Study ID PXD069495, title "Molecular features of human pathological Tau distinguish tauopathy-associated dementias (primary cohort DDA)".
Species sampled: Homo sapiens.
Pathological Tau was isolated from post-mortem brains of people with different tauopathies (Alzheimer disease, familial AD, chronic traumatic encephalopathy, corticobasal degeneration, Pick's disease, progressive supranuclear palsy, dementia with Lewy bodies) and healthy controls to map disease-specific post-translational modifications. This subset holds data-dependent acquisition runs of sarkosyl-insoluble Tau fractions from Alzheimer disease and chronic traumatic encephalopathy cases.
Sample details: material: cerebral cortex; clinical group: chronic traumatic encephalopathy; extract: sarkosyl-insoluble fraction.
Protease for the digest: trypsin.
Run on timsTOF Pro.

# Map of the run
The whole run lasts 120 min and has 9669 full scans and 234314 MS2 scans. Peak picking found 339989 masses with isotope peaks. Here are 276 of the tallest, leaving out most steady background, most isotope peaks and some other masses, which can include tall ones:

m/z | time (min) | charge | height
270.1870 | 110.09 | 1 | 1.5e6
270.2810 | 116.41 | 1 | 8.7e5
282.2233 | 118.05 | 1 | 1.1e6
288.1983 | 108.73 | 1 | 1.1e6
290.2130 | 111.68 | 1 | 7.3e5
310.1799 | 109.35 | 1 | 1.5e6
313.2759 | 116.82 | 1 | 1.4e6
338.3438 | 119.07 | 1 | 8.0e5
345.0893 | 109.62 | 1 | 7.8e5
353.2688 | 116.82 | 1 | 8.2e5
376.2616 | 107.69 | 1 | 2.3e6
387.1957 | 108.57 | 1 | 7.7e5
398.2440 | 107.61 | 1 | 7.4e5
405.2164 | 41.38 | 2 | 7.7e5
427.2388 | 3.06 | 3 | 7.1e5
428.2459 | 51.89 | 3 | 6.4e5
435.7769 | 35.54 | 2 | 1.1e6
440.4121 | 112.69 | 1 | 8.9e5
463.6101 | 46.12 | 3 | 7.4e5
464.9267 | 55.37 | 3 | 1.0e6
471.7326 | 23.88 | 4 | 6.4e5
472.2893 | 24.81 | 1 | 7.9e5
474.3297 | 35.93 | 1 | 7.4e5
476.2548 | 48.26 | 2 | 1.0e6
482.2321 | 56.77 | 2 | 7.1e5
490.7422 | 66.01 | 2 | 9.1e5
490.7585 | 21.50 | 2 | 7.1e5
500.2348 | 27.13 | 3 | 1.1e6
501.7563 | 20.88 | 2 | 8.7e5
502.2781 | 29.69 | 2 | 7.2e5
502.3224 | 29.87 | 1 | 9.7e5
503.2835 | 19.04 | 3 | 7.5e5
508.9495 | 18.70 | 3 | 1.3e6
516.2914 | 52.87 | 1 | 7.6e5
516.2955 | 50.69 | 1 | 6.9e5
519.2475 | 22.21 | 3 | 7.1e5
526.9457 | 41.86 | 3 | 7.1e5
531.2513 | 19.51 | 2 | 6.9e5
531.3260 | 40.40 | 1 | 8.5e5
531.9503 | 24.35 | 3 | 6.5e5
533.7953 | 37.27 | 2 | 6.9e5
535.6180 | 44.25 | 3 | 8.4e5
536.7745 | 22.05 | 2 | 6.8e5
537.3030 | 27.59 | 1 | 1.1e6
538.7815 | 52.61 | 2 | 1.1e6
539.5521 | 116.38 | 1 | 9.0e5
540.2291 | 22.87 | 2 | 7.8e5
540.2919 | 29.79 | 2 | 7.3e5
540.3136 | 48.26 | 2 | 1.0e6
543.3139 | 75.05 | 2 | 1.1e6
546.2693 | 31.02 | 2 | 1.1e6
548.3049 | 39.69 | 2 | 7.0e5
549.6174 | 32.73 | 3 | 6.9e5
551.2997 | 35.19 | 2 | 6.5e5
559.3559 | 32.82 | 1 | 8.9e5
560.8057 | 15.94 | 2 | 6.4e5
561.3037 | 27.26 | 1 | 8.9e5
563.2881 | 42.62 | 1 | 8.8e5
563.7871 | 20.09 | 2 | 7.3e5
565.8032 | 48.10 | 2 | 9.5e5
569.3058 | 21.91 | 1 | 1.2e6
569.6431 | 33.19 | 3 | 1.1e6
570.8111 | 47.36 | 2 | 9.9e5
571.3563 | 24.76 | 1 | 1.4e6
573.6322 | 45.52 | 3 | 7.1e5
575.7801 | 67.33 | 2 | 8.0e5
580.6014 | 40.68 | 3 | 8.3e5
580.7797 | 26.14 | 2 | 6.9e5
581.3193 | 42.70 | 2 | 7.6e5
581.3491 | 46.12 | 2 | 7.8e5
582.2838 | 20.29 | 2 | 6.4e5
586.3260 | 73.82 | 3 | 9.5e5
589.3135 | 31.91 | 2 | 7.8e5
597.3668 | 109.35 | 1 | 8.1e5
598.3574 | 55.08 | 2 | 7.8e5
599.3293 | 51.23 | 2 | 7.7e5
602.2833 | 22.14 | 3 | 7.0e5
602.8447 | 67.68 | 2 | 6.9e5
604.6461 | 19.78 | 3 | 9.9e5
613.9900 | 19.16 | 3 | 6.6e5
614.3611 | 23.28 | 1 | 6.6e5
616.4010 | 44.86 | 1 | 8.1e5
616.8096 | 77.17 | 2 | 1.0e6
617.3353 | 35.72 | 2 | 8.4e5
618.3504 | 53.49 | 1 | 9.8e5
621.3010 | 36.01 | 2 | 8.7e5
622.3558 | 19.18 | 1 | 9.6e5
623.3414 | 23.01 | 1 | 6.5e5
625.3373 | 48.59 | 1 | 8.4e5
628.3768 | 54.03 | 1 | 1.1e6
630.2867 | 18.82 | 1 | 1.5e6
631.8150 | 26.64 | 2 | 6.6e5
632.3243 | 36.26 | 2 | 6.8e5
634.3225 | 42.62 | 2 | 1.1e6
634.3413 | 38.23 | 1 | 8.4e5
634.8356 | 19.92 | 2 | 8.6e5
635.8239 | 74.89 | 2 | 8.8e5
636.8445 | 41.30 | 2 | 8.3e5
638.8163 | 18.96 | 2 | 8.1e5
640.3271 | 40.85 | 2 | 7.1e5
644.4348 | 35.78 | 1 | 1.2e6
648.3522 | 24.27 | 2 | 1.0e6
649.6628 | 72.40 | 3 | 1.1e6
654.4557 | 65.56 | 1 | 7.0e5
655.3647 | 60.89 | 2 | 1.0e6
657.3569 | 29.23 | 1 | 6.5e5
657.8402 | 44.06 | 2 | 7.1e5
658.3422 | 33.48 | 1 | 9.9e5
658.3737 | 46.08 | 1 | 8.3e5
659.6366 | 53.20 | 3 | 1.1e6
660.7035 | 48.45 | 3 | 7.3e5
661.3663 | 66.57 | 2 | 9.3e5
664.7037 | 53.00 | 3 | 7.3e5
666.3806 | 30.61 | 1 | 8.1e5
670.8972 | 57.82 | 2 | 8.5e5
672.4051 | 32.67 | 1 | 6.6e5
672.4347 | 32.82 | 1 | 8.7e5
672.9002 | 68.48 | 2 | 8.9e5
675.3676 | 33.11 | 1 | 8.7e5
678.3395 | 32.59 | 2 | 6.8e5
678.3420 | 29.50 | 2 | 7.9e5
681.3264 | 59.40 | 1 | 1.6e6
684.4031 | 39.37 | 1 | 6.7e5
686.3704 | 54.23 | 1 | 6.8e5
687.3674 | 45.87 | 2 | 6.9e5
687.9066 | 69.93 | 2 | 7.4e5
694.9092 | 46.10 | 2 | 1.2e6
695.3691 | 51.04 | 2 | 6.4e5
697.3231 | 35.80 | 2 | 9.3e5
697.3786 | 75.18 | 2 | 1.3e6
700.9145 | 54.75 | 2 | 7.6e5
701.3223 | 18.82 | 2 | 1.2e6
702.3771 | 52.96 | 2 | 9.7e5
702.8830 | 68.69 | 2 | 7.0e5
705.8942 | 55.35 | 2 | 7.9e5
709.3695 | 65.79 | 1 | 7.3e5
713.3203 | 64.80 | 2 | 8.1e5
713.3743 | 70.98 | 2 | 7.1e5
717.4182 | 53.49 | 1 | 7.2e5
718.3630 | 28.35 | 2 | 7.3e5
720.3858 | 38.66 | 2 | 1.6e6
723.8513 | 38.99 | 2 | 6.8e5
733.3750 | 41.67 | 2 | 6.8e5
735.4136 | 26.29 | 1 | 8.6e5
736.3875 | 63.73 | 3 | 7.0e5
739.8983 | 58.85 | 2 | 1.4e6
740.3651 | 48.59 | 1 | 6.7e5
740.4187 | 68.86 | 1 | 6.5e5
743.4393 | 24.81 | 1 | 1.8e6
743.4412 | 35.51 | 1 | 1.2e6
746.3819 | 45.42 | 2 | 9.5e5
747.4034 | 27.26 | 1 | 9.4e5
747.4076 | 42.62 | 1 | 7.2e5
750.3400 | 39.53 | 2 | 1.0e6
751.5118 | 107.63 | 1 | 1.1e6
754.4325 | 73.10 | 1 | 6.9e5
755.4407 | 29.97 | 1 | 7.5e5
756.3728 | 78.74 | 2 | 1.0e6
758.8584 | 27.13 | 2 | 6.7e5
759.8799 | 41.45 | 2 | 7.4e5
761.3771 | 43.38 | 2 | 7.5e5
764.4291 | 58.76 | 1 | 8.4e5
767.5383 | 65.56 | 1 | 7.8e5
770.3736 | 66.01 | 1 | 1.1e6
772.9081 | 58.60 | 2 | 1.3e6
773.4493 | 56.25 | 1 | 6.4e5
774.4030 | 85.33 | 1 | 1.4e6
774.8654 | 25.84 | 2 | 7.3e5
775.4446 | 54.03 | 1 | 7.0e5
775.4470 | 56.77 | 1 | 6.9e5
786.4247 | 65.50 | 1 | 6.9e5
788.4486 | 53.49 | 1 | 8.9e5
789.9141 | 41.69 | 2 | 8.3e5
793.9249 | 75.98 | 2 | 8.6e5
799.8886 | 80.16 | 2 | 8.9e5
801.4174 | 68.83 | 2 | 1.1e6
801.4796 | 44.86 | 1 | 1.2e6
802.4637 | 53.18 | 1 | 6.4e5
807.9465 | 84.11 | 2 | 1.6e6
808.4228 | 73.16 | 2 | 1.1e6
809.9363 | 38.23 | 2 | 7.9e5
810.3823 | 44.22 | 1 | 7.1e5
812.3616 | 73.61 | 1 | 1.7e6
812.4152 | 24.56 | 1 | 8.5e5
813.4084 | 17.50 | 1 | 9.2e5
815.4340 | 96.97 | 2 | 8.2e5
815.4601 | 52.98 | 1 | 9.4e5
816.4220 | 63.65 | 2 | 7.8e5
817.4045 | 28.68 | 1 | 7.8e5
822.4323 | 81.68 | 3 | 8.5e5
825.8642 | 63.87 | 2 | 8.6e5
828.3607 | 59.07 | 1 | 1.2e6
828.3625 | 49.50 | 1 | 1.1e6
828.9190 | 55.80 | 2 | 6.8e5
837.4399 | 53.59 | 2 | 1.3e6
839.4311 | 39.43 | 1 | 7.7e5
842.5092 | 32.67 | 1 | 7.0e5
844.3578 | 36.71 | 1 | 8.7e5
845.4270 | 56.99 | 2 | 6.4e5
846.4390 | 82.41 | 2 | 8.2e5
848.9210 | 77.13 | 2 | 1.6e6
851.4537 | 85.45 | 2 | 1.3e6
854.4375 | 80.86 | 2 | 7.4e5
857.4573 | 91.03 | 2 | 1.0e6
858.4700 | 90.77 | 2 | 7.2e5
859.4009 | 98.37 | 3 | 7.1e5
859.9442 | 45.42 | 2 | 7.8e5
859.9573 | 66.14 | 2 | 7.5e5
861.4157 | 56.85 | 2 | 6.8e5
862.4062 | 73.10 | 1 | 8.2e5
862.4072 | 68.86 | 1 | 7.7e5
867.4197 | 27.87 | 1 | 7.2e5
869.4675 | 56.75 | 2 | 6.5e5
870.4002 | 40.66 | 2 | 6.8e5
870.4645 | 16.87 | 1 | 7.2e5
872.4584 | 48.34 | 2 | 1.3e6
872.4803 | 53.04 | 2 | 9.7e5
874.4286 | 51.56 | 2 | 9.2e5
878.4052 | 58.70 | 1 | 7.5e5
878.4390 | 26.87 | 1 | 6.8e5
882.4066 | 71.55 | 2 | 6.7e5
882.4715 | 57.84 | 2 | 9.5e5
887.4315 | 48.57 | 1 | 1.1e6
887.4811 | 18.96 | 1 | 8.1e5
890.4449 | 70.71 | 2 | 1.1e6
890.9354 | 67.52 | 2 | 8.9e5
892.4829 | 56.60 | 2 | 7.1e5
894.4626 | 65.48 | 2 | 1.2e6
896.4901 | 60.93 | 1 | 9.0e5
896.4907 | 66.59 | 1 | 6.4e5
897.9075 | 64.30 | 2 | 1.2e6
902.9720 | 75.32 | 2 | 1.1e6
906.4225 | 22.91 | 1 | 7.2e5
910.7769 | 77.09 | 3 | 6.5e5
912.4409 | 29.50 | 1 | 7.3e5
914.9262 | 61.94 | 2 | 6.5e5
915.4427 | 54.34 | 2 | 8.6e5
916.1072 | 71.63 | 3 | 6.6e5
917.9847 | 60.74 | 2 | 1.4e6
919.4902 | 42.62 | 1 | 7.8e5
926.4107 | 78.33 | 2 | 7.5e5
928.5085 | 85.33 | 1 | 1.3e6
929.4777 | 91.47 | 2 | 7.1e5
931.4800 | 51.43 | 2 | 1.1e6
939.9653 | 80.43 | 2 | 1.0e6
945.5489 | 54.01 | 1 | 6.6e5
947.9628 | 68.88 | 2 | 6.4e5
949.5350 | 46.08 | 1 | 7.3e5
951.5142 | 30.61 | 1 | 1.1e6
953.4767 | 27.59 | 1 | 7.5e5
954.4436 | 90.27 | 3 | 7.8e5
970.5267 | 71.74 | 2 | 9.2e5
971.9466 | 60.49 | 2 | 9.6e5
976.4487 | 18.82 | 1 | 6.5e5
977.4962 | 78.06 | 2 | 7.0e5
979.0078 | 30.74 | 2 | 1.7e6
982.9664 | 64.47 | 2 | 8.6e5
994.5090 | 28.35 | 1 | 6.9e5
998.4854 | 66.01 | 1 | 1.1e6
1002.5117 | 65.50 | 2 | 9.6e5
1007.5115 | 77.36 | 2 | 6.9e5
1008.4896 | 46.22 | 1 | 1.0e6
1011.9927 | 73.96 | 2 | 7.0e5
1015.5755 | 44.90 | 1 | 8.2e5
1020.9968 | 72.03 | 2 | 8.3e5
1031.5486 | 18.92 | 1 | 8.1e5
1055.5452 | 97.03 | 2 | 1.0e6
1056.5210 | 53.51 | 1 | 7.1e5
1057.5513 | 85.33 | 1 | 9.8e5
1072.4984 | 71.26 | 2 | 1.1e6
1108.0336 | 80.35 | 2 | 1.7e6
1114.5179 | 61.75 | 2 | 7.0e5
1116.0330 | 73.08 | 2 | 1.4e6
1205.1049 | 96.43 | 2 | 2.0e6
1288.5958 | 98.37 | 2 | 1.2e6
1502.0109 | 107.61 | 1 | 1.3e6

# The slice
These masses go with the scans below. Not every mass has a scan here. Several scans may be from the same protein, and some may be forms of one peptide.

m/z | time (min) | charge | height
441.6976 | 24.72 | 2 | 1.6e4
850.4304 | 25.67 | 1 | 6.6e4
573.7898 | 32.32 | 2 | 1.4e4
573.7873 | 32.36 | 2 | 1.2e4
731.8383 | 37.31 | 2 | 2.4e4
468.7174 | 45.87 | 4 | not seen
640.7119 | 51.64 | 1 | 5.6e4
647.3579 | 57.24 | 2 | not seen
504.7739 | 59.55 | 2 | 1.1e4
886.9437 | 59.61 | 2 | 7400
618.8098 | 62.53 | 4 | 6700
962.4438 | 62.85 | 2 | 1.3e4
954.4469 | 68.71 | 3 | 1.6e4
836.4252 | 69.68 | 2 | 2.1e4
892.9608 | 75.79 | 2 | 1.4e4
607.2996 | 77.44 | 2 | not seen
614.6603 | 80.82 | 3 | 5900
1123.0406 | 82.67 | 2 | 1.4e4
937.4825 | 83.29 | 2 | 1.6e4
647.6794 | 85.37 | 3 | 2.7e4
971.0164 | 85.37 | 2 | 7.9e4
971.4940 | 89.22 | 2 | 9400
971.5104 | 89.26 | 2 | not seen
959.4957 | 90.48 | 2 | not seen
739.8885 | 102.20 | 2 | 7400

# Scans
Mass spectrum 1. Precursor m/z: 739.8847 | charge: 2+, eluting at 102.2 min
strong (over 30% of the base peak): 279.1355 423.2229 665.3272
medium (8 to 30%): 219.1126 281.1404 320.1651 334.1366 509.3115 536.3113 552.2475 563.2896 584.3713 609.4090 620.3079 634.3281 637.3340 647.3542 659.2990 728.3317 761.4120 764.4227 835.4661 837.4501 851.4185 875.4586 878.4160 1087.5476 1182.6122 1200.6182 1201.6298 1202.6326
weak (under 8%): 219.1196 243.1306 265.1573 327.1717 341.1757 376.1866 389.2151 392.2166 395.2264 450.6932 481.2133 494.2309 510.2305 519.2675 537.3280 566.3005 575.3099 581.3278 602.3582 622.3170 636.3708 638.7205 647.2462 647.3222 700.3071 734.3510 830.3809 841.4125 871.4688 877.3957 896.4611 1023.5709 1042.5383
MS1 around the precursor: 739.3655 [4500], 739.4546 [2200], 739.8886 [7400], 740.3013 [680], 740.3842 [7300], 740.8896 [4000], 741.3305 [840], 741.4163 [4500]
Peak labels: y_2 = 279.1355, y_3 = 392.2166, y_5 = 602.3582, y_9 = 1042.5383, b_2 = 219.1126, b_5 = 552.2475, b_6 = 665.3272, b_8 = 877.3957, b_10 = 1087.5476, b_11 = 1200.6182, b_6-H2O = 647.3222, b_11-H2O = 1182.6122, a_6 = 637.3340, internal FAD = 334.1366, internal LPDP = 423.2229
Candidate sequences:
1. AFFADLPDPLIPY (near certain)
Protein: Rho GTPase-activating protein 5 (ARHGAP5, Q13017)

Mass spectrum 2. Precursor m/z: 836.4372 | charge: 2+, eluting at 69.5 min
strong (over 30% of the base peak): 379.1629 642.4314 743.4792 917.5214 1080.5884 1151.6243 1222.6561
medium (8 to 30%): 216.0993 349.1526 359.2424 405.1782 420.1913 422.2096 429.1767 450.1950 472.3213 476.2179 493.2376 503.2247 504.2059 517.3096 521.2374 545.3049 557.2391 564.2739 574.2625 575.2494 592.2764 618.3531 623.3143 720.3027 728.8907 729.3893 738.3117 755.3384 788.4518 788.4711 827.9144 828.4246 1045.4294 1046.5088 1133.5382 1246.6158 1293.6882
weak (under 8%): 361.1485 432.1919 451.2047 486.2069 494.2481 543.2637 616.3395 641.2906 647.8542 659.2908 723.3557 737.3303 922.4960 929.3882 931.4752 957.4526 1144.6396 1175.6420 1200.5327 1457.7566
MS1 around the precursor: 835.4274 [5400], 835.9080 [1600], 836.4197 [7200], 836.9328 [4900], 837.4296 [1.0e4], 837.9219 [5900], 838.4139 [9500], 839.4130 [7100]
Peak labels: y_3 = 359.2424, y_4 = 472.3213, y_6 = 642.4314, y_7 = 743.4792, y_8 = 917.5214, y_9 = 1080.5884, y_10 = 1151.6243, y_11 = 1222.6561, y_12 = 1293.6882, y_13++ = 728.8907, b_2 = 216.0993, b_3 = 379.1629, b_4 = 450.1950, b_5 = 521.2374, b_6 = 592.2764, b_7 = 755.3384, b_8 = 929.3882, b_11 = 1200.5327, b_3-H2O = 361.1485, b_4-H2O = 432.1919, b_5-H2O = 503.2247, b_5-NH3 = 504.2059, b_6-H2O = 574.2625, b_6-NH3 = 575.2494, b_7-H2O = 737.3303, b_7-NH3 = 738.3117, parent-NH3++ = 827.9144, internal NYA = 349.1526, internal NYAA = 420.1913, y_13++ 13C = 729.3893
Candidate sequences:
1. TNYAAAYC[+71.0371]TGLLLAR (near certain)
Protein: Large ribosomal subunit protein uL18 (RPL5, P46777)

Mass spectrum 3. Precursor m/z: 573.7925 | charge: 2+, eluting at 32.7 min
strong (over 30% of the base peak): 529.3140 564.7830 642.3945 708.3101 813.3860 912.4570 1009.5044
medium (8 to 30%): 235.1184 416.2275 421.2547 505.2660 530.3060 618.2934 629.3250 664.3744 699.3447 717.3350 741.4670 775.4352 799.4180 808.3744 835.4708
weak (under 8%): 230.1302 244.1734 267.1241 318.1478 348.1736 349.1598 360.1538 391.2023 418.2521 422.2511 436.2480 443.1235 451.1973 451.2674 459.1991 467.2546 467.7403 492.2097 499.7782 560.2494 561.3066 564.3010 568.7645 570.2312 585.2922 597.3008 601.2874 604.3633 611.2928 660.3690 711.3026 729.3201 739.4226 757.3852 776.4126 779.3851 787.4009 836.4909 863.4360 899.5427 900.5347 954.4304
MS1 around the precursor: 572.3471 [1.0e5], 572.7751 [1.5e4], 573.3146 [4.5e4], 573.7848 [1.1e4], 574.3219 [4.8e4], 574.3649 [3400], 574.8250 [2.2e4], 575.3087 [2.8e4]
Peak labels: y_3 = 421.2547, y_5 = 699.3447, y_6 = 813.3860, y_7 = 912.4570, y_8 = 1009.5044, b_2 = 235.1184, b_5 = 611.2928, b_6-H2O = 708.3101, parent-H2O++ = 564.7830, internal VNYD = 492.2097
Candidate sequences:
1. HPVNYDVFR (near certain)
Protein: Rho GTPase-activating protein 5 (ARHGAP5, Q13017)

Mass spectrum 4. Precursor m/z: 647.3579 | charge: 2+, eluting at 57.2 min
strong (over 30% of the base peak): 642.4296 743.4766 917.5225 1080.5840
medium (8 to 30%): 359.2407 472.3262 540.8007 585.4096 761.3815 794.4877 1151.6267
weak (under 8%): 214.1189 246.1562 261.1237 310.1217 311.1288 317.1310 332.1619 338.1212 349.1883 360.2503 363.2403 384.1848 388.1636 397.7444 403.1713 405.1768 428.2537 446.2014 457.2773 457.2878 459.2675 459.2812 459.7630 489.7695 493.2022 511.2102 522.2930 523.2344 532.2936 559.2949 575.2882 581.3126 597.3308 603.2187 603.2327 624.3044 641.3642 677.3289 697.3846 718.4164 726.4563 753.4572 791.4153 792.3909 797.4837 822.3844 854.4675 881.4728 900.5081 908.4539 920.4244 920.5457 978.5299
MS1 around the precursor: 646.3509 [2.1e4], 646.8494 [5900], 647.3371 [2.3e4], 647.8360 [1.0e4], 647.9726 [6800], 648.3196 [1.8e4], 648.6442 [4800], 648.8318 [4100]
Against scan 2, this peptide measures about 378.16 Da lighter. Shared peaks include scan 2's y_3, y_4, y_6, y_7, y_8, y_9 and y_10. Shifted by that mass: scan 2's b_6 to 214.1189 (b_3 here), b_11 to 822.3844 (b_8 here).
Peak labels: y_2 = 246.1562, y_3 = 359.2407, y_4 = 472.3262, y_5 = 585.4096, y_6 = 642.4296, y_7 = 743.4766, y_8 = 917.5225, y_8++ = 459.2675, y_9 = 1080.5840, y_9++ = 540.8007, y_10 = 1151.6267, b_3 = 214.1189, b_8 = 822.3844, y_7-NH3 = 726.4563, y_7-H2O++ = 363.2403, y_8-NH3 = 900.5081
Candidate sequences:
1. AAAYC[+71.0371]TGLLLAR (near certain)
Protein: Large ribosomal subunit protein uL18 (RPL5, P46777)

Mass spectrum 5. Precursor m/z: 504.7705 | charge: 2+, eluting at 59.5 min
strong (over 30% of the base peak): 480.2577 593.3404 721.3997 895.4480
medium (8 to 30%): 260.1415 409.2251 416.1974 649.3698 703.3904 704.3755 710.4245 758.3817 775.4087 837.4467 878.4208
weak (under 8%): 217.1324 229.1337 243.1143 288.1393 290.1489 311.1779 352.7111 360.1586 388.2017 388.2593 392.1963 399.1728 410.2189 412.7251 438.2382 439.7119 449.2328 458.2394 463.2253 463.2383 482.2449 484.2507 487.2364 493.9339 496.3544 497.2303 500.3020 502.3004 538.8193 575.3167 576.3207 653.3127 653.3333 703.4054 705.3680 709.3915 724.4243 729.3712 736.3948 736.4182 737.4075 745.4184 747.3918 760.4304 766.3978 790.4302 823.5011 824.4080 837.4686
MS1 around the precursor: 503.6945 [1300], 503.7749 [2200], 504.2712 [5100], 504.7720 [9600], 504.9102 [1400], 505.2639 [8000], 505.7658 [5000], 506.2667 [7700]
Peak labels: y_3 = 409.2251, y_4 = 480.2577, y_5 = 593.3404, y_6 = 721.3997, y_7 = 895.4480, b_2 = 288.1393, b_3 = 416.1974, y_2-NH3 = 229.1337, y_3-NH3 = 392.1963, y_4-NH3 = 463.2253, y_5-NH3 = 576.3207, y_6-NH3 = 704.3755, y_7-NH3 = 878.4208, y_7-NH3++ = 439.7119, b_3-NH3 = 399.1728, a_2 = 260.1415, a_3 = 388.2017, internal C[+71.0371]QIA = 487.2364
Candidate sequences:
1. IC[+71.0371]QIAYAR (near certain)
Protein: Large ribosomal subunit protein uL18 (RPL5, P46777)

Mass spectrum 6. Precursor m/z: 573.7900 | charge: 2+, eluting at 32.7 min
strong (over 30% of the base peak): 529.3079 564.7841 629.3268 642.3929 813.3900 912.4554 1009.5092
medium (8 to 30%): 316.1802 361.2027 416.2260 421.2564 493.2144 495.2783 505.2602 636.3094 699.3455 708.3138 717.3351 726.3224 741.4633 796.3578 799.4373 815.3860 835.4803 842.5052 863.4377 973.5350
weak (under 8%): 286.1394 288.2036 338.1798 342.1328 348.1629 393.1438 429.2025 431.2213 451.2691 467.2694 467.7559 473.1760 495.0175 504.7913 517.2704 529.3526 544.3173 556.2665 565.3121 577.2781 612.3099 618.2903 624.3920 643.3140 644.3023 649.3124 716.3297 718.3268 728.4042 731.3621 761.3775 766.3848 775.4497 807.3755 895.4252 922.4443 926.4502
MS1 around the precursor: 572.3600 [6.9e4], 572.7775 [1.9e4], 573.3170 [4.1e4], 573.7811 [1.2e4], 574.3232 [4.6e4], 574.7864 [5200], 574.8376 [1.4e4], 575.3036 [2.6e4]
Same precursor as scan 3 and at about the same time. Shared peaks include that scan's y_3, y_5, y_6, y_7 and y_8.
Peak labels: y_3 = 421.2564, y_5 = 699.3455, y_6 = 813.3900, y_7 = 912.4554, y_8 = 1009.5092, y_8++ = 505.2602, b_6 = 726.3224, y_6-NH3 = 796.3578, y_7-NH3 = 895.4252, b_3-H2O = 316.1802, b_6-H2O = 708.3138, b_7-H2O = 807.3755, parent-H2O++ = 564.7841, internal NYD = 393.1438
Candidate sequences:
1. HPVNYDVFR (near certain)
Protein: Rho GTPase-activating protein 5 (ARHGAP5, Q13017)

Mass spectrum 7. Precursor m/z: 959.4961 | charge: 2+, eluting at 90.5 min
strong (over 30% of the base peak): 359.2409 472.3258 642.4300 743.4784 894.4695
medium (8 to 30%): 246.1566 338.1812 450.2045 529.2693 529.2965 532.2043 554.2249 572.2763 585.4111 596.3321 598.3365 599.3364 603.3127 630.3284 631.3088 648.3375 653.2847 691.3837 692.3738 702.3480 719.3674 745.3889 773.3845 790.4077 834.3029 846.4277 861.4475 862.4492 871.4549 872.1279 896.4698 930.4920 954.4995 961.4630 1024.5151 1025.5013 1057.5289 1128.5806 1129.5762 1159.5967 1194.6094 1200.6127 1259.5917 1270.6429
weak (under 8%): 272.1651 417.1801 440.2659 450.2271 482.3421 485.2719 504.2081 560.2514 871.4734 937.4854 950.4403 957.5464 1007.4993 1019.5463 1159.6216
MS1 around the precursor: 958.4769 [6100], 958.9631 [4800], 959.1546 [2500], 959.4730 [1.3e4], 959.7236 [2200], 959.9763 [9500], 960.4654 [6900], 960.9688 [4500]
Compared with scan 2, this peptide measures about 246.12 Da heavier. Recurring here: that scan's y_3, y_4, y_6 and y_7.
Peak labels: y_2 = 246.1566, y_3 = 359.2409, y_4 = 472.3258, y_5 = 585.4111, y_6 = 642.4300, y_7 = 743.4784, y_8 = 894.4695, y_9 = 1057.5289, y_9++ = 529.2693, y_10 = 1128.5806, y_12 = 1270.6429, b_5 = 485.2719, b_6 = 648.3375, b_7 = 719.3674, b_8 = 790.4077, b_9 = 861.4475, b_10 = 1024.5151, b_6-H2O = 630.3284, b_6-NH3 = 631.3088, b_7-NH3 = 702.3480, b_8-NH3 = 773.3845, b_10-NH3 = 1007.4993
Candidate sequences:
1. VGLTNYAAAYC[+47.9847]TGLLLAR (very likely)
Protein: Large ribosomal subunit protein uL18 (RPL5, P46777)

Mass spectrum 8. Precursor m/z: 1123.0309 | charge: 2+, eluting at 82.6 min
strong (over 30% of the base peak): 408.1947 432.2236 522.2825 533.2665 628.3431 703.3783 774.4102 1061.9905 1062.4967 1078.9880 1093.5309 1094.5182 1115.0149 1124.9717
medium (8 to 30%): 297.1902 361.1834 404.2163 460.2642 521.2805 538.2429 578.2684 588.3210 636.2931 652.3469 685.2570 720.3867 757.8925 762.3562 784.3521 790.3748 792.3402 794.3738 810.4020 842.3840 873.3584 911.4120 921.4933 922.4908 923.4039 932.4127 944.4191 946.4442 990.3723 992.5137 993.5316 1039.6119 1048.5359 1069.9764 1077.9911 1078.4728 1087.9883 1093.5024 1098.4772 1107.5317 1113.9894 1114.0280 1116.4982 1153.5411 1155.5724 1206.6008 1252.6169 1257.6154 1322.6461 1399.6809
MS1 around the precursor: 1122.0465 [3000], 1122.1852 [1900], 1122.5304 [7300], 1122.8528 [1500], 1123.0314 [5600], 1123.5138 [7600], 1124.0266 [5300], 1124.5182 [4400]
Peak labels: y_3 = 404.2163, y_6 = 794.3738, y_7 = 923.4039, y_9 = 1093.5024, y_10 = 1206.6008, b_3 = 408.1947, b_4 = 521.2805, b_7 = 911.4120, b_11 = 1322.6461, y_4-H2O = 533.2665, parent-H2O++ = 1114.0280
Candidate sequences:
1. LMYIC[+71.0371]TDQLGLEQDFEQK (very likely)
Protein: Rho GTPase-activating protein 5 (ARHGAP5, Q13017)

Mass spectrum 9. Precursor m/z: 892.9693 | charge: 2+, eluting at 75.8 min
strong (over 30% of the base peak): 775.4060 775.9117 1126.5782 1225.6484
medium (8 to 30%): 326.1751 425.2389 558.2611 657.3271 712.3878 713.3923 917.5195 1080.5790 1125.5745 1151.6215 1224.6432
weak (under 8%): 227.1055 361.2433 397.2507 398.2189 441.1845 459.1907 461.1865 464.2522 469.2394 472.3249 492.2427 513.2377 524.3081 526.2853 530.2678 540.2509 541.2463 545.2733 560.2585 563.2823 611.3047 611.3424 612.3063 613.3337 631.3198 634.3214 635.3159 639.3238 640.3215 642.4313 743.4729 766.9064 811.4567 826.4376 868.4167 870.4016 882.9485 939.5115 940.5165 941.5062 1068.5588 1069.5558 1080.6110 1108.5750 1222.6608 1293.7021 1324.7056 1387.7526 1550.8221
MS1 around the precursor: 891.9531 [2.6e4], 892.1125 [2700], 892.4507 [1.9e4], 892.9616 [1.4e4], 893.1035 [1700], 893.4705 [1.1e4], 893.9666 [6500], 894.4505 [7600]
Relative to scan 2, the neutral mass is about 113.06 Da heavier. Recurring here: scan 2's y_4, y_6, y_7, y_8, y_9, y_10, y_11 and y_12. Shifted by that mass: scan 2's b_7 to 868.4167 (b_8 here).
Peak labels: y_4 = 472.3249, y_6 = 642.4313, y_7 = 743.4729, y_8 = 917.5195, y_9 = 1080.5790, y_10 = 1151.6215, y_11 = 1222.6608, y_12 = 1293.7021, b_4 = 492.2427, b_5 = 563.2823, b_6 = 634.3214, b_8 = 868.4167, b_5-H2O = 545.2733, a_4 = 464.2522
Candidate sequences:
1. LTNYAAAYC[+71.0371]TGLLLAR (very likely)
Protein: Large ribosomal subunit protein uL18 (RPL5, P46777)

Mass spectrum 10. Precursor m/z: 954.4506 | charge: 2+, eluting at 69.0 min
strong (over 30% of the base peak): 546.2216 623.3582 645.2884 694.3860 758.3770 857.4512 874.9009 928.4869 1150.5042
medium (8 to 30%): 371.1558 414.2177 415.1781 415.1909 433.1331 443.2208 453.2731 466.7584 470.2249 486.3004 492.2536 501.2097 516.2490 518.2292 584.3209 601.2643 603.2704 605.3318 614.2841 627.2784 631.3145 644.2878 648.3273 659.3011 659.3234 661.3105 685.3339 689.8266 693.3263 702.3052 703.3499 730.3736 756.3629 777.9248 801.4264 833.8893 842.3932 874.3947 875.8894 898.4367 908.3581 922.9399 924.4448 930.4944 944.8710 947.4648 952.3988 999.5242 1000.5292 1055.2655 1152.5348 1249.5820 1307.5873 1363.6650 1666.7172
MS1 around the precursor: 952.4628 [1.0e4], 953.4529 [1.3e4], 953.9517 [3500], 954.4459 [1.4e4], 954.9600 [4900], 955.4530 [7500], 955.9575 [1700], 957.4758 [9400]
Peak labels: y_4 = 486.3004, y_5 = 623.3582, y_6 = 694.3860, y_7 = 857.4512, y_8 = 928.4869, y_9 = 999.5242, y_10 = 1150.5042, y_11 = 1249.5820, b_4 = 415.1781, b_5 = 546.2216, b_6 = 659.3011, b_7 = 758.3770, y_5-H2O = 605.3318, a_5 = 518.2292, a_6 = 631.3145, a_7 = 730.3736, internal YAHE = 501.2097, y_9 13C = 1000.5292
Candidate sequences:
1. IEGDMIVC[+47.9847]AAYAHELPK (very likely)
Protein: Large ribosomal subunit protein uL18 (RPL5, P46777)

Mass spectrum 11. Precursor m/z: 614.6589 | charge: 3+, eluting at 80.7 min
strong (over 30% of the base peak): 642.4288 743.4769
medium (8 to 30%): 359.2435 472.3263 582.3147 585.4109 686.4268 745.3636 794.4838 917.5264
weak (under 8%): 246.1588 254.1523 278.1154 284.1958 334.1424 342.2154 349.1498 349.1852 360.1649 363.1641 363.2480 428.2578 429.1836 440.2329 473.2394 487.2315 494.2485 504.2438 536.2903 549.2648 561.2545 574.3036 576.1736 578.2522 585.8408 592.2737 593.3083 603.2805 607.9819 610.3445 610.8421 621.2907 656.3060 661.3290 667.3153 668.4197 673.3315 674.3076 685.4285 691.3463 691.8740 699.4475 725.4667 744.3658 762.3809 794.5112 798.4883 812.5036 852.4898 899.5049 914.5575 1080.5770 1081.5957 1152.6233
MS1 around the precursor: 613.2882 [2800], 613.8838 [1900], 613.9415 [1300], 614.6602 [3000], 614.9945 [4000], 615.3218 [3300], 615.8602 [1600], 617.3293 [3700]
Relative to scan 9, this peptide measures about 57.03 Da heavier. Recurring here: that scan's y_4, y_6, y_7, y_8 and y_9. Shifted by that mass: scan 9's b_4 to 549.2648 (b_5 here), b_6 to 691.3463 (b_7 here).
Peak labels: y_2 = 246.1588, y_3 = 359.2435, y_4 = 472.3263, y_5 = 585.4109, y_6 = 642.4288, y_7 = 743.4769, y_8 = 917.5264, y_9 = 1080.5770, b_5 = 549.2648, b_7 = 691.3463, b_8 = 762.3809, y_3-NH3 = 342.2154, y_7-H2O = 725.4667, y_8-H2O = 899.5049, b_3-H2O = 254.1523, b_6-NH3 = 603.2805, b_7-H2O = 673.3315, b_7-NH3 = 674.3076, b_8-H2O = 744.3658, b_8-NH3 = 745.3636, internal NY = 278.1154, internal GLL = 284.1958, internal NYA = 349.1498
Candidate sequences:
1. GLTNYAAAYC[+71.0371]TGLLLAR (near certain)
Protein: Large ribosomal subunit protein uL18 (RPL5, P46777)

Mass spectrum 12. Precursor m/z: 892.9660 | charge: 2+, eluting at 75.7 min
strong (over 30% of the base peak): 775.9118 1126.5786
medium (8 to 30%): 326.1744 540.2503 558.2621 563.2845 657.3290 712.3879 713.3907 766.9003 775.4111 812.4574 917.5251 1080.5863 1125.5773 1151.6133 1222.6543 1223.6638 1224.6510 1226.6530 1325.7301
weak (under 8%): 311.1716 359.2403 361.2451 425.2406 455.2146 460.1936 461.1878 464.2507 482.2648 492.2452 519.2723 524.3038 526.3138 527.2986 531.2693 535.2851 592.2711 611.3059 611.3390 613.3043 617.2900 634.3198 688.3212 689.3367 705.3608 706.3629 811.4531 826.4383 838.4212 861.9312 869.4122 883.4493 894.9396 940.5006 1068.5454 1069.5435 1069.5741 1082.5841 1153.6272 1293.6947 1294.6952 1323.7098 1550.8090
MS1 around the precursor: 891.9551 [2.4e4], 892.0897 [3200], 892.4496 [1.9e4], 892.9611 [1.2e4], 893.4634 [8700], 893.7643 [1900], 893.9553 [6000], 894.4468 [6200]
Same precursor as scan 9 and at about the same time. The peaks in common include that scan's b_4, b_5, b_6, y_8, y_9, y_10, y_11 and y_12.
Peak labels: y_3 = 359.2403, y_8 = 917.5251, y_9 = 1080.5863, y_10 = 1151.6133, y_11 = 1222.6543, y_12 = 1293.6947, b_4 = 492.2452, b_5 = 563.2845, b_6 = 634.3198, b_7 = 705.3608, b_3-H2O = 311.1716, b_6-NH3 = 617.2900, b_7-NH3 = 688.3212, a_4 = 464.2507, a_5 = 535.2851, y_11 13C = 1223.6638, y_12 13C = 1294.6952
Candidate sequences:
1. LTNYAAAYC[+71.0371]TGLLLAR (very likely)
Protein: Large ribosomal subunit protein uL18 (RPL5, P46777)

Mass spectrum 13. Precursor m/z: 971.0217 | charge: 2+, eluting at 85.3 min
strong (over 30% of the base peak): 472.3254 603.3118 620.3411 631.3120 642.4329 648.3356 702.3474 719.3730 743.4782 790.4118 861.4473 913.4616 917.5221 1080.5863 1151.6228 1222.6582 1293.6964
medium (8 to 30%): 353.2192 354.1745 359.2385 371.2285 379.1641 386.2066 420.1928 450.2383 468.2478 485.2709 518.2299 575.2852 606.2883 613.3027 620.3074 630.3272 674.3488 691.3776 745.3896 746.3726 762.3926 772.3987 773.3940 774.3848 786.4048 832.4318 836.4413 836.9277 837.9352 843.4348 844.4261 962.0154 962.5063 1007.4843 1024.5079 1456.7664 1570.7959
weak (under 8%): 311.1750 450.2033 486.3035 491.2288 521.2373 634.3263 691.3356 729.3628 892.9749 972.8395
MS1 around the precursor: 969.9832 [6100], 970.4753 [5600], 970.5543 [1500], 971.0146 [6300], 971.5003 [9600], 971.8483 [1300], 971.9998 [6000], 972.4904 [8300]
Against scan 7, this peptide measures about 23.05 Da heavier. The peaks in common include that scan's b_7, b_8, b_9, b_10, y_3, y_4, y_6 and y_7. Shifted by that mass: scan 7's y_8 to 917.5221, y_9 to 1080.5863, y_10 to 1151.6228, y_12 to 1293.6964.
Peak labels: y_3 = 359.2385, y_4 = 472.3254, y_6 = 642.4329, y_7 = 743.4782, y_8 = 917.5221, y_9 = 1080.5863, y_10 = 1151.6228, y_11 = 1222.6582, y_12 = 1293.6964, y_13 = 1456.7664, y_14 = 1570.7959, y_16++ = 892.9749, b_4 = 371.2285, b_5 = 485.2709, b_6 = 648.3356, b_7 = 719.3730, b_8 = 790.4118, b_9 = 861.4473, b_10 = 1024.5079, b_4-H2O = 353.2192, b_5-NH3 = 468.2478, b_6-H2O = 630.3272, b_6-NH3 = 631.3120, b_7-NH3 = 702.3474, b_8-H2O = 772.3987, b_9-H2O = 843.4348, b_9-NH3 = 844.4261, b_10-NH3 = 1007.4843, a_6 = 620.3411, a_7 = 691.3776, parent-H2O++ = 962.0154, parent-NH3++ = 962.5063, internal TNY = 379.1641, internal GLTN = 386.2066
Candidate sequences:
1. VGLTNYAAAYC[+71.0371]TGLLLAR (near certain)
Protein: Large ribosomal subunit protein uL18 (RPL5, P46777)

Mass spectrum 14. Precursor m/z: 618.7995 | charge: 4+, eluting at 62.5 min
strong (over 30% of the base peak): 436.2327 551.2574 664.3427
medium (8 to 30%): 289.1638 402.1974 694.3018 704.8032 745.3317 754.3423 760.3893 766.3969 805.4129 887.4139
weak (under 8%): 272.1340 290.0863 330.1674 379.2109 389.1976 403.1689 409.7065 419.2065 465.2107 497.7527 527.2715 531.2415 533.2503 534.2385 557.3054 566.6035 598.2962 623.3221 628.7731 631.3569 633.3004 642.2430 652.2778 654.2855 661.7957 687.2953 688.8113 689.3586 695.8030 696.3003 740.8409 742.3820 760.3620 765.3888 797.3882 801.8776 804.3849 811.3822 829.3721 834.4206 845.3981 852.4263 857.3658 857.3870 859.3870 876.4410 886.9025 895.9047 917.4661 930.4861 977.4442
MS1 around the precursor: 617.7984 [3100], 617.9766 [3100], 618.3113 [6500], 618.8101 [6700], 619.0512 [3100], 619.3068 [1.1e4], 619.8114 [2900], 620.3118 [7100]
Peak labels: y_3 = 289.1638, y_4 = 436.2327, y_5 = 551.2574, y_6 = 664.3427, y_7 = 765.3888, y_8 = 852.4263, b_4 = 402.1974, b_5 = 531.2415, b_6 = 694.3018, b_7 = 857.3658, b_12++ = 704.8032, b_13++ = 754.3423, y_3-NH3 = 272.1340, y_4-NH3 = 419.2065, y_5-H2O = 533.2503, y_5-NH3 = 534.2385, y_8-H2O = 834.4206, b_11-H2O++ = 652.2778, b_12-H2O++ = 695.8030, b_12-NH3++ = 696.3003, b_13-H2O++ = 745.3317, b_14-H2O++ = 801.8776, b_15-H2O++ = 845.3981, b_16-H2O++ = 895.9047, a_7 = 829.3721, internal TID = 330.1674, internal PEHT = 465.2107
Candidate sequences:
1. SKADEYYPEHTSVLSTIDFGGR (near certain)
Protein: Rho GTPase-activating protein 5 (ARHGAP5, Q13017)

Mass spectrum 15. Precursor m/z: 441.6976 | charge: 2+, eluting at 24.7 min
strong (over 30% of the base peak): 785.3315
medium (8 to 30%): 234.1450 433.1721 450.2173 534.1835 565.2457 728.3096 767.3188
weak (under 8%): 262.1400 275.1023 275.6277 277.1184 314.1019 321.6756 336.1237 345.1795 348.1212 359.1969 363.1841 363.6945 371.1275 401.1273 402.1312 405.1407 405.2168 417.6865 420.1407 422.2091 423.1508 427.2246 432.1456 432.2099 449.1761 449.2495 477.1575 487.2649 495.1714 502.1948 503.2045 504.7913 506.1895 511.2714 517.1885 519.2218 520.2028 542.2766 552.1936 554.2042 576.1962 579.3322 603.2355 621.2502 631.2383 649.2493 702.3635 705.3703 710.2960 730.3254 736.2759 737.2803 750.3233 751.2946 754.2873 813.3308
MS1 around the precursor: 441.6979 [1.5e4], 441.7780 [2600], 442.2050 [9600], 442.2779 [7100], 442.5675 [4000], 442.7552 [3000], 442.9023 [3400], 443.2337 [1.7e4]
Peak labels: y_2 = 234.1450, y_3 = 363.1841, y_4 = 450.2173, y_5 = 565.2457, y_6 = 728.3096, y_7 = 785.3315, b_4 = 433.1721, b_5 = 520.2028, b_6 = 649.2493, b_7 = 736.2759, y_3-H2O = 345.1795, y_4-H2O = 432.2099, y_6-H2O = 710.2960, y_7-H2O = 767.3188, b_5-H2O = 502.1948, b_6-H2O = 631.2383, a_6 = 621.2502, internal GYDS = 423.1508, internal YDSE = 495.1714
Candidate sequences:
1. PGYDSESK (near certain)
Protein: Large ribosomal subunit protein uL18 (RPL5, P46777)

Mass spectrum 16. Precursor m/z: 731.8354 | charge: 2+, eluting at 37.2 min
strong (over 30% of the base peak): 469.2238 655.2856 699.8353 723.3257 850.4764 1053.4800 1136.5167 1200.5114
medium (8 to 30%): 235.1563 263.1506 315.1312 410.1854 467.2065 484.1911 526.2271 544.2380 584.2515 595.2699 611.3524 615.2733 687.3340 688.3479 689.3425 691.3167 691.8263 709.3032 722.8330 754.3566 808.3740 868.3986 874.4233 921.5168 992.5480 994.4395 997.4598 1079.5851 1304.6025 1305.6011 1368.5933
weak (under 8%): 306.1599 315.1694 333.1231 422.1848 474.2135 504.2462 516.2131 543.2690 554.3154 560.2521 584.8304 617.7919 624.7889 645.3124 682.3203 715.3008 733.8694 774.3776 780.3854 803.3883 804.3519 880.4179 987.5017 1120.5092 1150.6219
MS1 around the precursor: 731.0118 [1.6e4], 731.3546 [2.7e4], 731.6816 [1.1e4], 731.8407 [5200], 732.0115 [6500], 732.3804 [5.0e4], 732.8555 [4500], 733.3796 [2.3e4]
Peak labels: y_2 = 306.1599, y_3 = 469.2238, y_4 = 584.2515, y_5 = 655.2856, y_6 = 754.3566, y_7 = 868.3986, y_9 = 1053.4800, b_3 = 410.1854, b_4 = 467.2065, b_5 = 595.2699, b_6 = 709.3032, b_7 = 808.3740, b_9 = 994.4395, a_7 = 780.3854, parent-H2O++ = 722.8330, parent-NH3++ = 723.3257
Candidate sequences:
1. [+27.9949]-HIMGQNVADYMR (likely)
Protein: Large ribosomal subunit protein uL18 (RPL5, P46777), if the peptide is right

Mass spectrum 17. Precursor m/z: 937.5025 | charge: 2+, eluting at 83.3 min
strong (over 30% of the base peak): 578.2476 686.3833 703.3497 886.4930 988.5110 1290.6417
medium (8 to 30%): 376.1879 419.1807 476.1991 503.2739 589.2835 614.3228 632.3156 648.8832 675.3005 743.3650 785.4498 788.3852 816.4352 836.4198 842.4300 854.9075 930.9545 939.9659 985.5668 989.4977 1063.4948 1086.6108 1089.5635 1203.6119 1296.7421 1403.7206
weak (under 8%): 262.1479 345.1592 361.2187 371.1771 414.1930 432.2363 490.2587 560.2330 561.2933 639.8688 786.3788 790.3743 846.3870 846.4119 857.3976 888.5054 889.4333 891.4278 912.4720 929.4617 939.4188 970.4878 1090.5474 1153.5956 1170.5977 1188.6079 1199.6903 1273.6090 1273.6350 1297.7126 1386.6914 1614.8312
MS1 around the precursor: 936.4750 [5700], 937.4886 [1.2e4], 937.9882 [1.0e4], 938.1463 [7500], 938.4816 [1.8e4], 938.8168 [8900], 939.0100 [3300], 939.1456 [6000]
Peak labels: y_2 = 262.1479, y_3 = 361.2187, y_4 = 490.2587, y_6 = 686.3833, y_7 = 785.4498, y_8 = 886.4930, y_9 = 985.5668, y_10 = 1086.6108, y_11 = 1199.6903, y_12 = 1296.7421, y_12++ = 648.8832, b_3 = 376.1879, b_5 = 578.2476, b_6 = 675.3005, b_7 = 788.3852, b_8 = 889.4333, b_9 = 988.5110, b_10 = 1089.5635, b_11 = 1188.6079, y_12-H2O++ = 639.8688, b_5-H2O = 560.2330, b_9-H2O = 970.4878, b_11-H2O = 1170.5977
Candidate sequences:
1. LFDSDPITVTVPVEVSR (near certain)
Protein: Clusterin (CLU, P10909)
Probably mixed in: DQAVFPQNGLVVSSVDVQSVEPVDQR/3 at m/z 938.14, with y_5 = 614.3228, y_6 = 743.3650, b_7 = 786.3788, y_7 = 842.4300, y_8 = 929.4617

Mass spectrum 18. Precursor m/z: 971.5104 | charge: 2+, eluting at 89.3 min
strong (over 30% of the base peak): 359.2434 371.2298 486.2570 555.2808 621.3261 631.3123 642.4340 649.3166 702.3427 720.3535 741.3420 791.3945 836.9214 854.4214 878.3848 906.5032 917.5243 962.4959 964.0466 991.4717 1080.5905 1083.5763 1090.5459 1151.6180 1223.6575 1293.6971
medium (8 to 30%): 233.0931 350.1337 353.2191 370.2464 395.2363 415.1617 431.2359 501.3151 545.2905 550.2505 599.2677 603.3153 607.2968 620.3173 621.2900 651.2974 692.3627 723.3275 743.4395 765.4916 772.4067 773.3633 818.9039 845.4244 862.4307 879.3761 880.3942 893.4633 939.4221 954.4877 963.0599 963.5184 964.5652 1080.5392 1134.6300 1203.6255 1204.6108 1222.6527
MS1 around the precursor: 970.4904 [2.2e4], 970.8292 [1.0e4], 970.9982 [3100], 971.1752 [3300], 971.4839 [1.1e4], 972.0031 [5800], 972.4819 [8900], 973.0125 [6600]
Compared with scan 13, the neutral mass is about 0.98 Da heavier. Shared peaks include scan 13's b_4, y_3, y_6, y_8, y_9, y_10, y_11 and y_12. Moved by the same mass: that scan's b_5 to 486.2570, b_6 to 649.3166, b_7 to 720.3535, b_8 to 791.3945, b_9 to 862.4307.
Peak labels: y_3 = 359.2434, y_6 = 642.4340, y_8 = 917.5243, y_9 = 1080.5905, y_10 = 1151.6180, y_11 = 1222.6527, y_12 = 1293.6971, y_15++ = 836.9214, y_16++ = 893.4633, b_4 = 371.2298, b_5 = 486.2570, b_6 = 649.3166, b_7 = 720.3535, b_8 = 791.3945, b_9 = 862.4307, y_11-NH3++ = 603.3153, b_4-H2O = 353.2191, b_6-H2O = 631.3123, b_7-H2O = 702.3427, a_6 = 621.3261, a_7 = 692.3627, parent-H2O++ = 962.4959, internal N[+0.9840]YA = 350.1337
Candidate sequences:
1. VGLTN[+0.9840]YAAAYC[+71.0371]TGLLLAR (near certain)
Protein: Large ribosomal subunit protein uL18 (RPL5, P46777)

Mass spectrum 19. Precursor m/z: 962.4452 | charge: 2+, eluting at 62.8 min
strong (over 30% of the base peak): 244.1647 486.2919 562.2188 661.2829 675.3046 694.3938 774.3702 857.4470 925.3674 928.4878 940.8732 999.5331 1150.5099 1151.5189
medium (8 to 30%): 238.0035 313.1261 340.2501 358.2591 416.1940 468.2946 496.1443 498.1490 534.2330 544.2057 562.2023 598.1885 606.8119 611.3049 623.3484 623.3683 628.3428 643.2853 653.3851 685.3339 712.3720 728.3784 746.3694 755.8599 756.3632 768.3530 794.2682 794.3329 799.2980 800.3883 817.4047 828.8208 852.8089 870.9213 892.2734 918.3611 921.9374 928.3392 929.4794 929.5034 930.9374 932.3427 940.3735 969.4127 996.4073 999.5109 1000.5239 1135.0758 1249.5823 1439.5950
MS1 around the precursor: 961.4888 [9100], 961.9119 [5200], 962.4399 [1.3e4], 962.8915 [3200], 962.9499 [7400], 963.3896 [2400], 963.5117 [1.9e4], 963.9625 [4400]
Against scan 10, this peptide measures about 15.99 Da heavier. Recurring here: that scan's y_4, y_5, y_6, y_7, y_8, y_9, y_10 and y_11. Moved by the same mass: that scan's b_5 to 562.2188, b_6 to 675.3046, b_7 to 774.3702.
Peak labels: y_2 = 244.1647, y_4 = 486.2919, y_5 = 623.3484, y_6 = 694.3938, y_7 = 857.4470, y_8 = 928.4878, y_9 = 999.5331, y_10 = 1150.5099, y_11 = 1249.5823, b_5 = 562.2188, b_6 = 675.3046, b_7 = 774.3702, b_8 = 925.3674, b_9 = 996.4073, b_5-H2O = 544.2057, b_6-CH4SO = 611.3049, b_7-H2O = 756.3632, y_10 13C = 1151.5189
Candidate sequences:
1. IEGDM[+15.9949]IVC[+47.9847]AAYAHELPK (very likely)
Protein: Large ribosomal subunit protein uL18 (RPL5, P46777)

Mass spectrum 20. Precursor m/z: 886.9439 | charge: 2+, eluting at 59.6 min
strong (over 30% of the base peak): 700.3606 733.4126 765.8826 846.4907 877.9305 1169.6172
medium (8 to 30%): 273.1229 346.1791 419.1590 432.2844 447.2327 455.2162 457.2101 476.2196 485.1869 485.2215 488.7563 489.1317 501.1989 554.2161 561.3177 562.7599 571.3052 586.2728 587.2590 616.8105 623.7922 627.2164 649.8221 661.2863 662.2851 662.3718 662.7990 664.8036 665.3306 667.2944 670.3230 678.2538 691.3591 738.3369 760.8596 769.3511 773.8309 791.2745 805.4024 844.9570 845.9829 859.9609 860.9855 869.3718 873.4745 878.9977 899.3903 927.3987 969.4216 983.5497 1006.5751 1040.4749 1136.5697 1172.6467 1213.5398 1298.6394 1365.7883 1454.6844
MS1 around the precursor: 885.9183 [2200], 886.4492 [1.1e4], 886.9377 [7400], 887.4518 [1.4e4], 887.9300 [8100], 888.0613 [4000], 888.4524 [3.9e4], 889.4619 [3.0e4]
Peak labels: y_4 = 432.2844, y_5 = 561.3177, y_6 = 662.3718, y_7 = 733.4126, y_8 = 846.4907, y_9 = 983.5497, y_11 = 1169.6172, y_12 = 1298.6394, y_12++ = 649.8221, y_13++ = 700.3606, y_14++ = 765.8826, b_6 = 661.2863, b_8 = 927.3987, b_9 = 1040.4749, b_13 = 1454.6844, y_13-H2O++ = 691.3591, b_4-H2O = 457.2101, b_12-H2O++ = 662.2851, b_14-H2O++ = 769.3511, a_3 = 346.1791, a_8 = 899.3903, parent-H2O++ = 877.9305, internal MTEG = 419.1590
Candidate sequences:
1. ELMTEGEHIATEITAK (near certain)
Protein: Rho GTPase-activating protein 5 (ARHGAP5, Q13017)

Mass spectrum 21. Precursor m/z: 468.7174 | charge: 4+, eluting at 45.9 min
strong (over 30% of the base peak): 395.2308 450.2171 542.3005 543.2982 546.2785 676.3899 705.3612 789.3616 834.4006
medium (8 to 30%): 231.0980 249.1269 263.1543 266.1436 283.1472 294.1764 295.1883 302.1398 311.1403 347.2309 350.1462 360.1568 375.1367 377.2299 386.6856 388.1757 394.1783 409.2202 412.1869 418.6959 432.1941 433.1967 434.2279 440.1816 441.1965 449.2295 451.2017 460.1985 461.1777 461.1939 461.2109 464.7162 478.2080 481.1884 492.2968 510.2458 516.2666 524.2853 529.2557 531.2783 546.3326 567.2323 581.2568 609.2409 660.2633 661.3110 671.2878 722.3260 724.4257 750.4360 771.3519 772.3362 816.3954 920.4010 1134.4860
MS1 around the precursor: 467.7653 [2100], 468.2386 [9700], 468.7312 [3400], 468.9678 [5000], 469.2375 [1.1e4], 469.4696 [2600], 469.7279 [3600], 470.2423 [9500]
Peak labels: y_3 = 409.2202, y_4 = 546.2785, y_5 = 661.3110, y_6 = 789.3616, y_7 = 920.4010, y_8++ = 510.2458, y_9 = 1134.4860, b_4 = 478.2080, y_4-NH3 = 529.2557, y_6-H2O = 771.3519, y_6-NH3 = 772.3362, b_4-H2O = 460.1985, b_4-NH3 = 461.1777, internal MQD = 375.1367
Candidate sequences:
1. [-17.0265]-QQTHM[+15.9949]LDVMQDHFSR (toss-up)
2. [-17.0265]-QQTHMLDVM[+15.9949]QDHFSR (toss-up)
The doubt is over which residue is modified.
Protein: Clusterin (CLU, P10909)

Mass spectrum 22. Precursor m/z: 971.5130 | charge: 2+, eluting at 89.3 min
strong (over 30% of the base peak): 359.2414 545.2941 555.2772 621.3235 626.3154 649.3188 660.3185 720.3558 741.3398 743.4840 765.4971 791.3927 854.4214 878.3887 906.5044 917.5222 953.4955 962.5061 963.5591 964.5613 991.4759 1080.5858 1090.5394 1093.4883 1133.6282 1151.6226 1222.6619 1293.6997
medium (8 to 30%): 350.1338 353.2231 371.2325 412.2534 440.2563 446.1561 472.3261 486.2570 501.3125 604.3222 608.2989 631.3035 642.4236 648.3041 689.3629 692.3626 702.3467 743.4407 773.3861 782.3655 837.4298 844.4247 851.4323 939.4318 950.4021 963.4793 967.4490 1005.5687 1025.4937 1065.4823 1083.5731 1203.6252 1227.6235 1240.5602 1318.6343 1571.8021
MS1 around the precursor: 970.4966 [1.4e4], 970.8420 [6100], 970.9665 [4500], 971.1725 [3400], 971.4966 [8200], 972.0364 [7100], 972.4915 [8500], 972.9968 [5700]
The same precursor as scan 18 and at about the same time. Shared peaks include scan 18's b_8, y_3, y_6, y_8, y_9, y_10, y_11 and y_12.
Peak labels: y_3 = 359.2414, y_4 = 472.3261, y_6 = 642.4236, y_7 = 743.4840, y_8 = 917.5222, y_9 = 1080.5858, y_10 = 1151.6226, y_11 = 1222.6619, y_12 = 1293.6997, y_14 = 1571.8021, b_4 = 371.2325, b_5 = 486.2570, b_6 = 649.3188, b_7 = 720.3558, b_8 = 791.3927, b_10 = 1025.4937, b_4-H2O = 353.2231, b_6-H2O = 631.3035, b_7-H2O = 702.3467, b_8-H2O = 773.3861, b_9-H2O = 844.4247, a_6 = 621.3235, a_7 = 692.3626, parent-H2O++ = 962.5061, internal N[+0.9840]YA = 350.1338
Candidate sequences:
1. VGLTN[+0.9840]YAAAYC[+71.0371]TGLLLAR (near certain)
Protein: Large ribosomal subunit protein uL18 (RPL5, P46777)

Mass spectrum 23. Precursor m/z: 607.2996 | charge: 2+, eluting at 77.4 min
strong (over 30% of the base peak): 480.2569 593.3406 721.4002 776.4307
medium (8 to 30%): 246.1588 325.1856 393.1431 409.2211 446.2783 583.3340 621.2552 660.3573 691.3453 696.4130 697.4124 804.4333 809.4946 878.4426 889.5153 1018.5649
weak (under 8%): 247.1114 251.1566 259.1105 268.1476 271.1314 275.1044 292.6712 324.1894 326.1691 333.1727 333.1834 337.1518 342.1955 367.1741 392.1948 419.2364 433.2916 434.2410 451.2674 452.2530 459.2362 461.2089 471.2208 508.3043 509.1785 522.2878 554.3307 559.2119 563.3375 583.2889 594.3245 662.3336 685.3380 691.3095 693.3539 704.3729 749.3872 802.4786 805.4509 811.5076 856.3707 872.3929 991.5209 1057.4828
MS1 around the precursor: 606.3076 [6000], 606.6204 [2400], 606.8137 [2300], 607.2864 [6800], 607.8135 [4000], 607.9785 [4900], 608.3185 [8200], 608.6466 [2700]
Compared with scan 5, this peptide measures about 205.06 Da heavier. Shared peaks include scan 5's y_3, y_4, y_5 and y_6. Moved by the same mass: that scan's b_3 to 621.2552 (b_5 here).
Peak labels: y_2 = 246.1588, y_3 = 409.2211, y_4 = 480.2569, y_5 = 593.3406, y_6 = 721.4002, y_7 = 872.3929, b_5 = 621.2552, y_3-NH3 = 392.1948, y_6-NH3 = 704.3729, b_3-H2O = 324.1894, internal IC[+47.9847]Q = 393.1431
Candidate sequences:
1. DIIC[+47.9847]QIAYAR (very likely)
Protein: Large ribosomal subunit protein uL18 (RPL5, P46777)

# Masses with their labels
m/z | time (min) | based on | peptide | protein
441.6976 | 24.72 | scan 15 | PGYDSESK | RPL5
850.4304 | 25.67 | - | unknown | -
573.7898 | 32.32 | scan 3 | HPVNYDVFR | ARHGAP5
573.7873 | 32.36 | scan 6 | HPVNYDVFR | ARHGAP5
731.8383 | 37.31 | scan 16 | [+27.9949]-HIMGQNVADYMR (uncertain) | RPL5, if the peptide is right
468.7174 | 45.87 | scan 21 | [-17.0265]-QQTHM[+15.9949]LDVMQDHFSR (site uncertain) | CLU
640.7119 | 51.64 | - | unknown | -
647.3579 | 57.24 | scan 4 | AAAYC[+71.0371]TGLLLAR | RPL5
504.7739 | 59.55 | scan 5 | IC[+71.0371]QIAYAR | RPL5
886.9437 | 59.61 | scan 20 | ELMTEGEHIATEITAK | ARHGAP5
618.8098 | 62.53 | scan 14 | SKADEYYPEHTSVLSTIDFGGR | ARHGAP5
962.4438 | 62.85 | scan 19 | IEGDM[+15.9949]IVC[+47.9847]AAYAHELPK | RPL5
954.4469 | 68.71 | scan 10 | IEGDMIVC[+47.9847]AAYAHELPK | RPL5
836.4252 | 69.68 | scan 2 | TNYAAAYC[+71.0371]TGLLLAR | RPL5
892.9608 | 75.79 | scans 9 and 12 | LTNYAAAYC[+71.0371]TGLLLAR | RPL5
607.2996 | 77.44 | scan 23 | DIIC[+47.9847]QIAYAR | RPL5
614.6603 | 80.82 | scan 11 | GLTNYAAAYC[+71.0371]TGLLLAR | RPL5
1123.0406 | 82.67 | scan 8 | LMYIC[+71.0371]TDQLGLEQDFEQK | ARHGAP5
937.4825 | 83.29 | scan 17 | LFDSDPITVTVPVEVSR | CLU
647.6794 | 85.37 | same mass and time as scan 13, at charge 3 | VGLTNYAAAYC[+71.0371]TGLLLAR | RPL5
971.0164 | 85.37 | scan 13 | VGLTNYAAAYC[+71.0371]TGLLLAR | RPL5
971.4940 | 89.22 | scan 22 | VGLTN[+0.9840]YAAAYC[+71.0371]TGLLLAR | RPL5
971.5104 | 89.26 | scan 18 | VGLTN[+0.9840]YAAAYC[+71.0371]TGLLLAR | RPL5
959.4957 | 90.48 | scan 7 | VGLTNYAAAYC[+47.9847]TGLLLAR | RPL5
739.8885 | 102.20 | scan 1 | AFFADLPDPLIPY | ARHGAP5

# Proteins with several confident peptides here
- Scans 1, 3, 6, 8, 14 and 20: 5 peptides of Rho GTPase-activating protein 5 (ARHGAP5, Q13017). These scans cover residues 44-65, 130-147, 899-914, 1336-1348 and 1378-1386 of its 1502 residues.
- Scans 2, 4, 5, 7, 9, 10, 11, 12, 13, 15, 18, 19, 22 and 23: 9 peptides of Large ribosomal subunit protein uL18 (RPL5, P46777). These scans cover residues 59-85, 90-107 and 181-188 of its 297 residues. Scan 16 may belong here too.
- Scans 17 and 21: 2 peptides of Clusterin (CLU, P10909). These scans cover residues 168-182 and 409-425 of its 449 residues.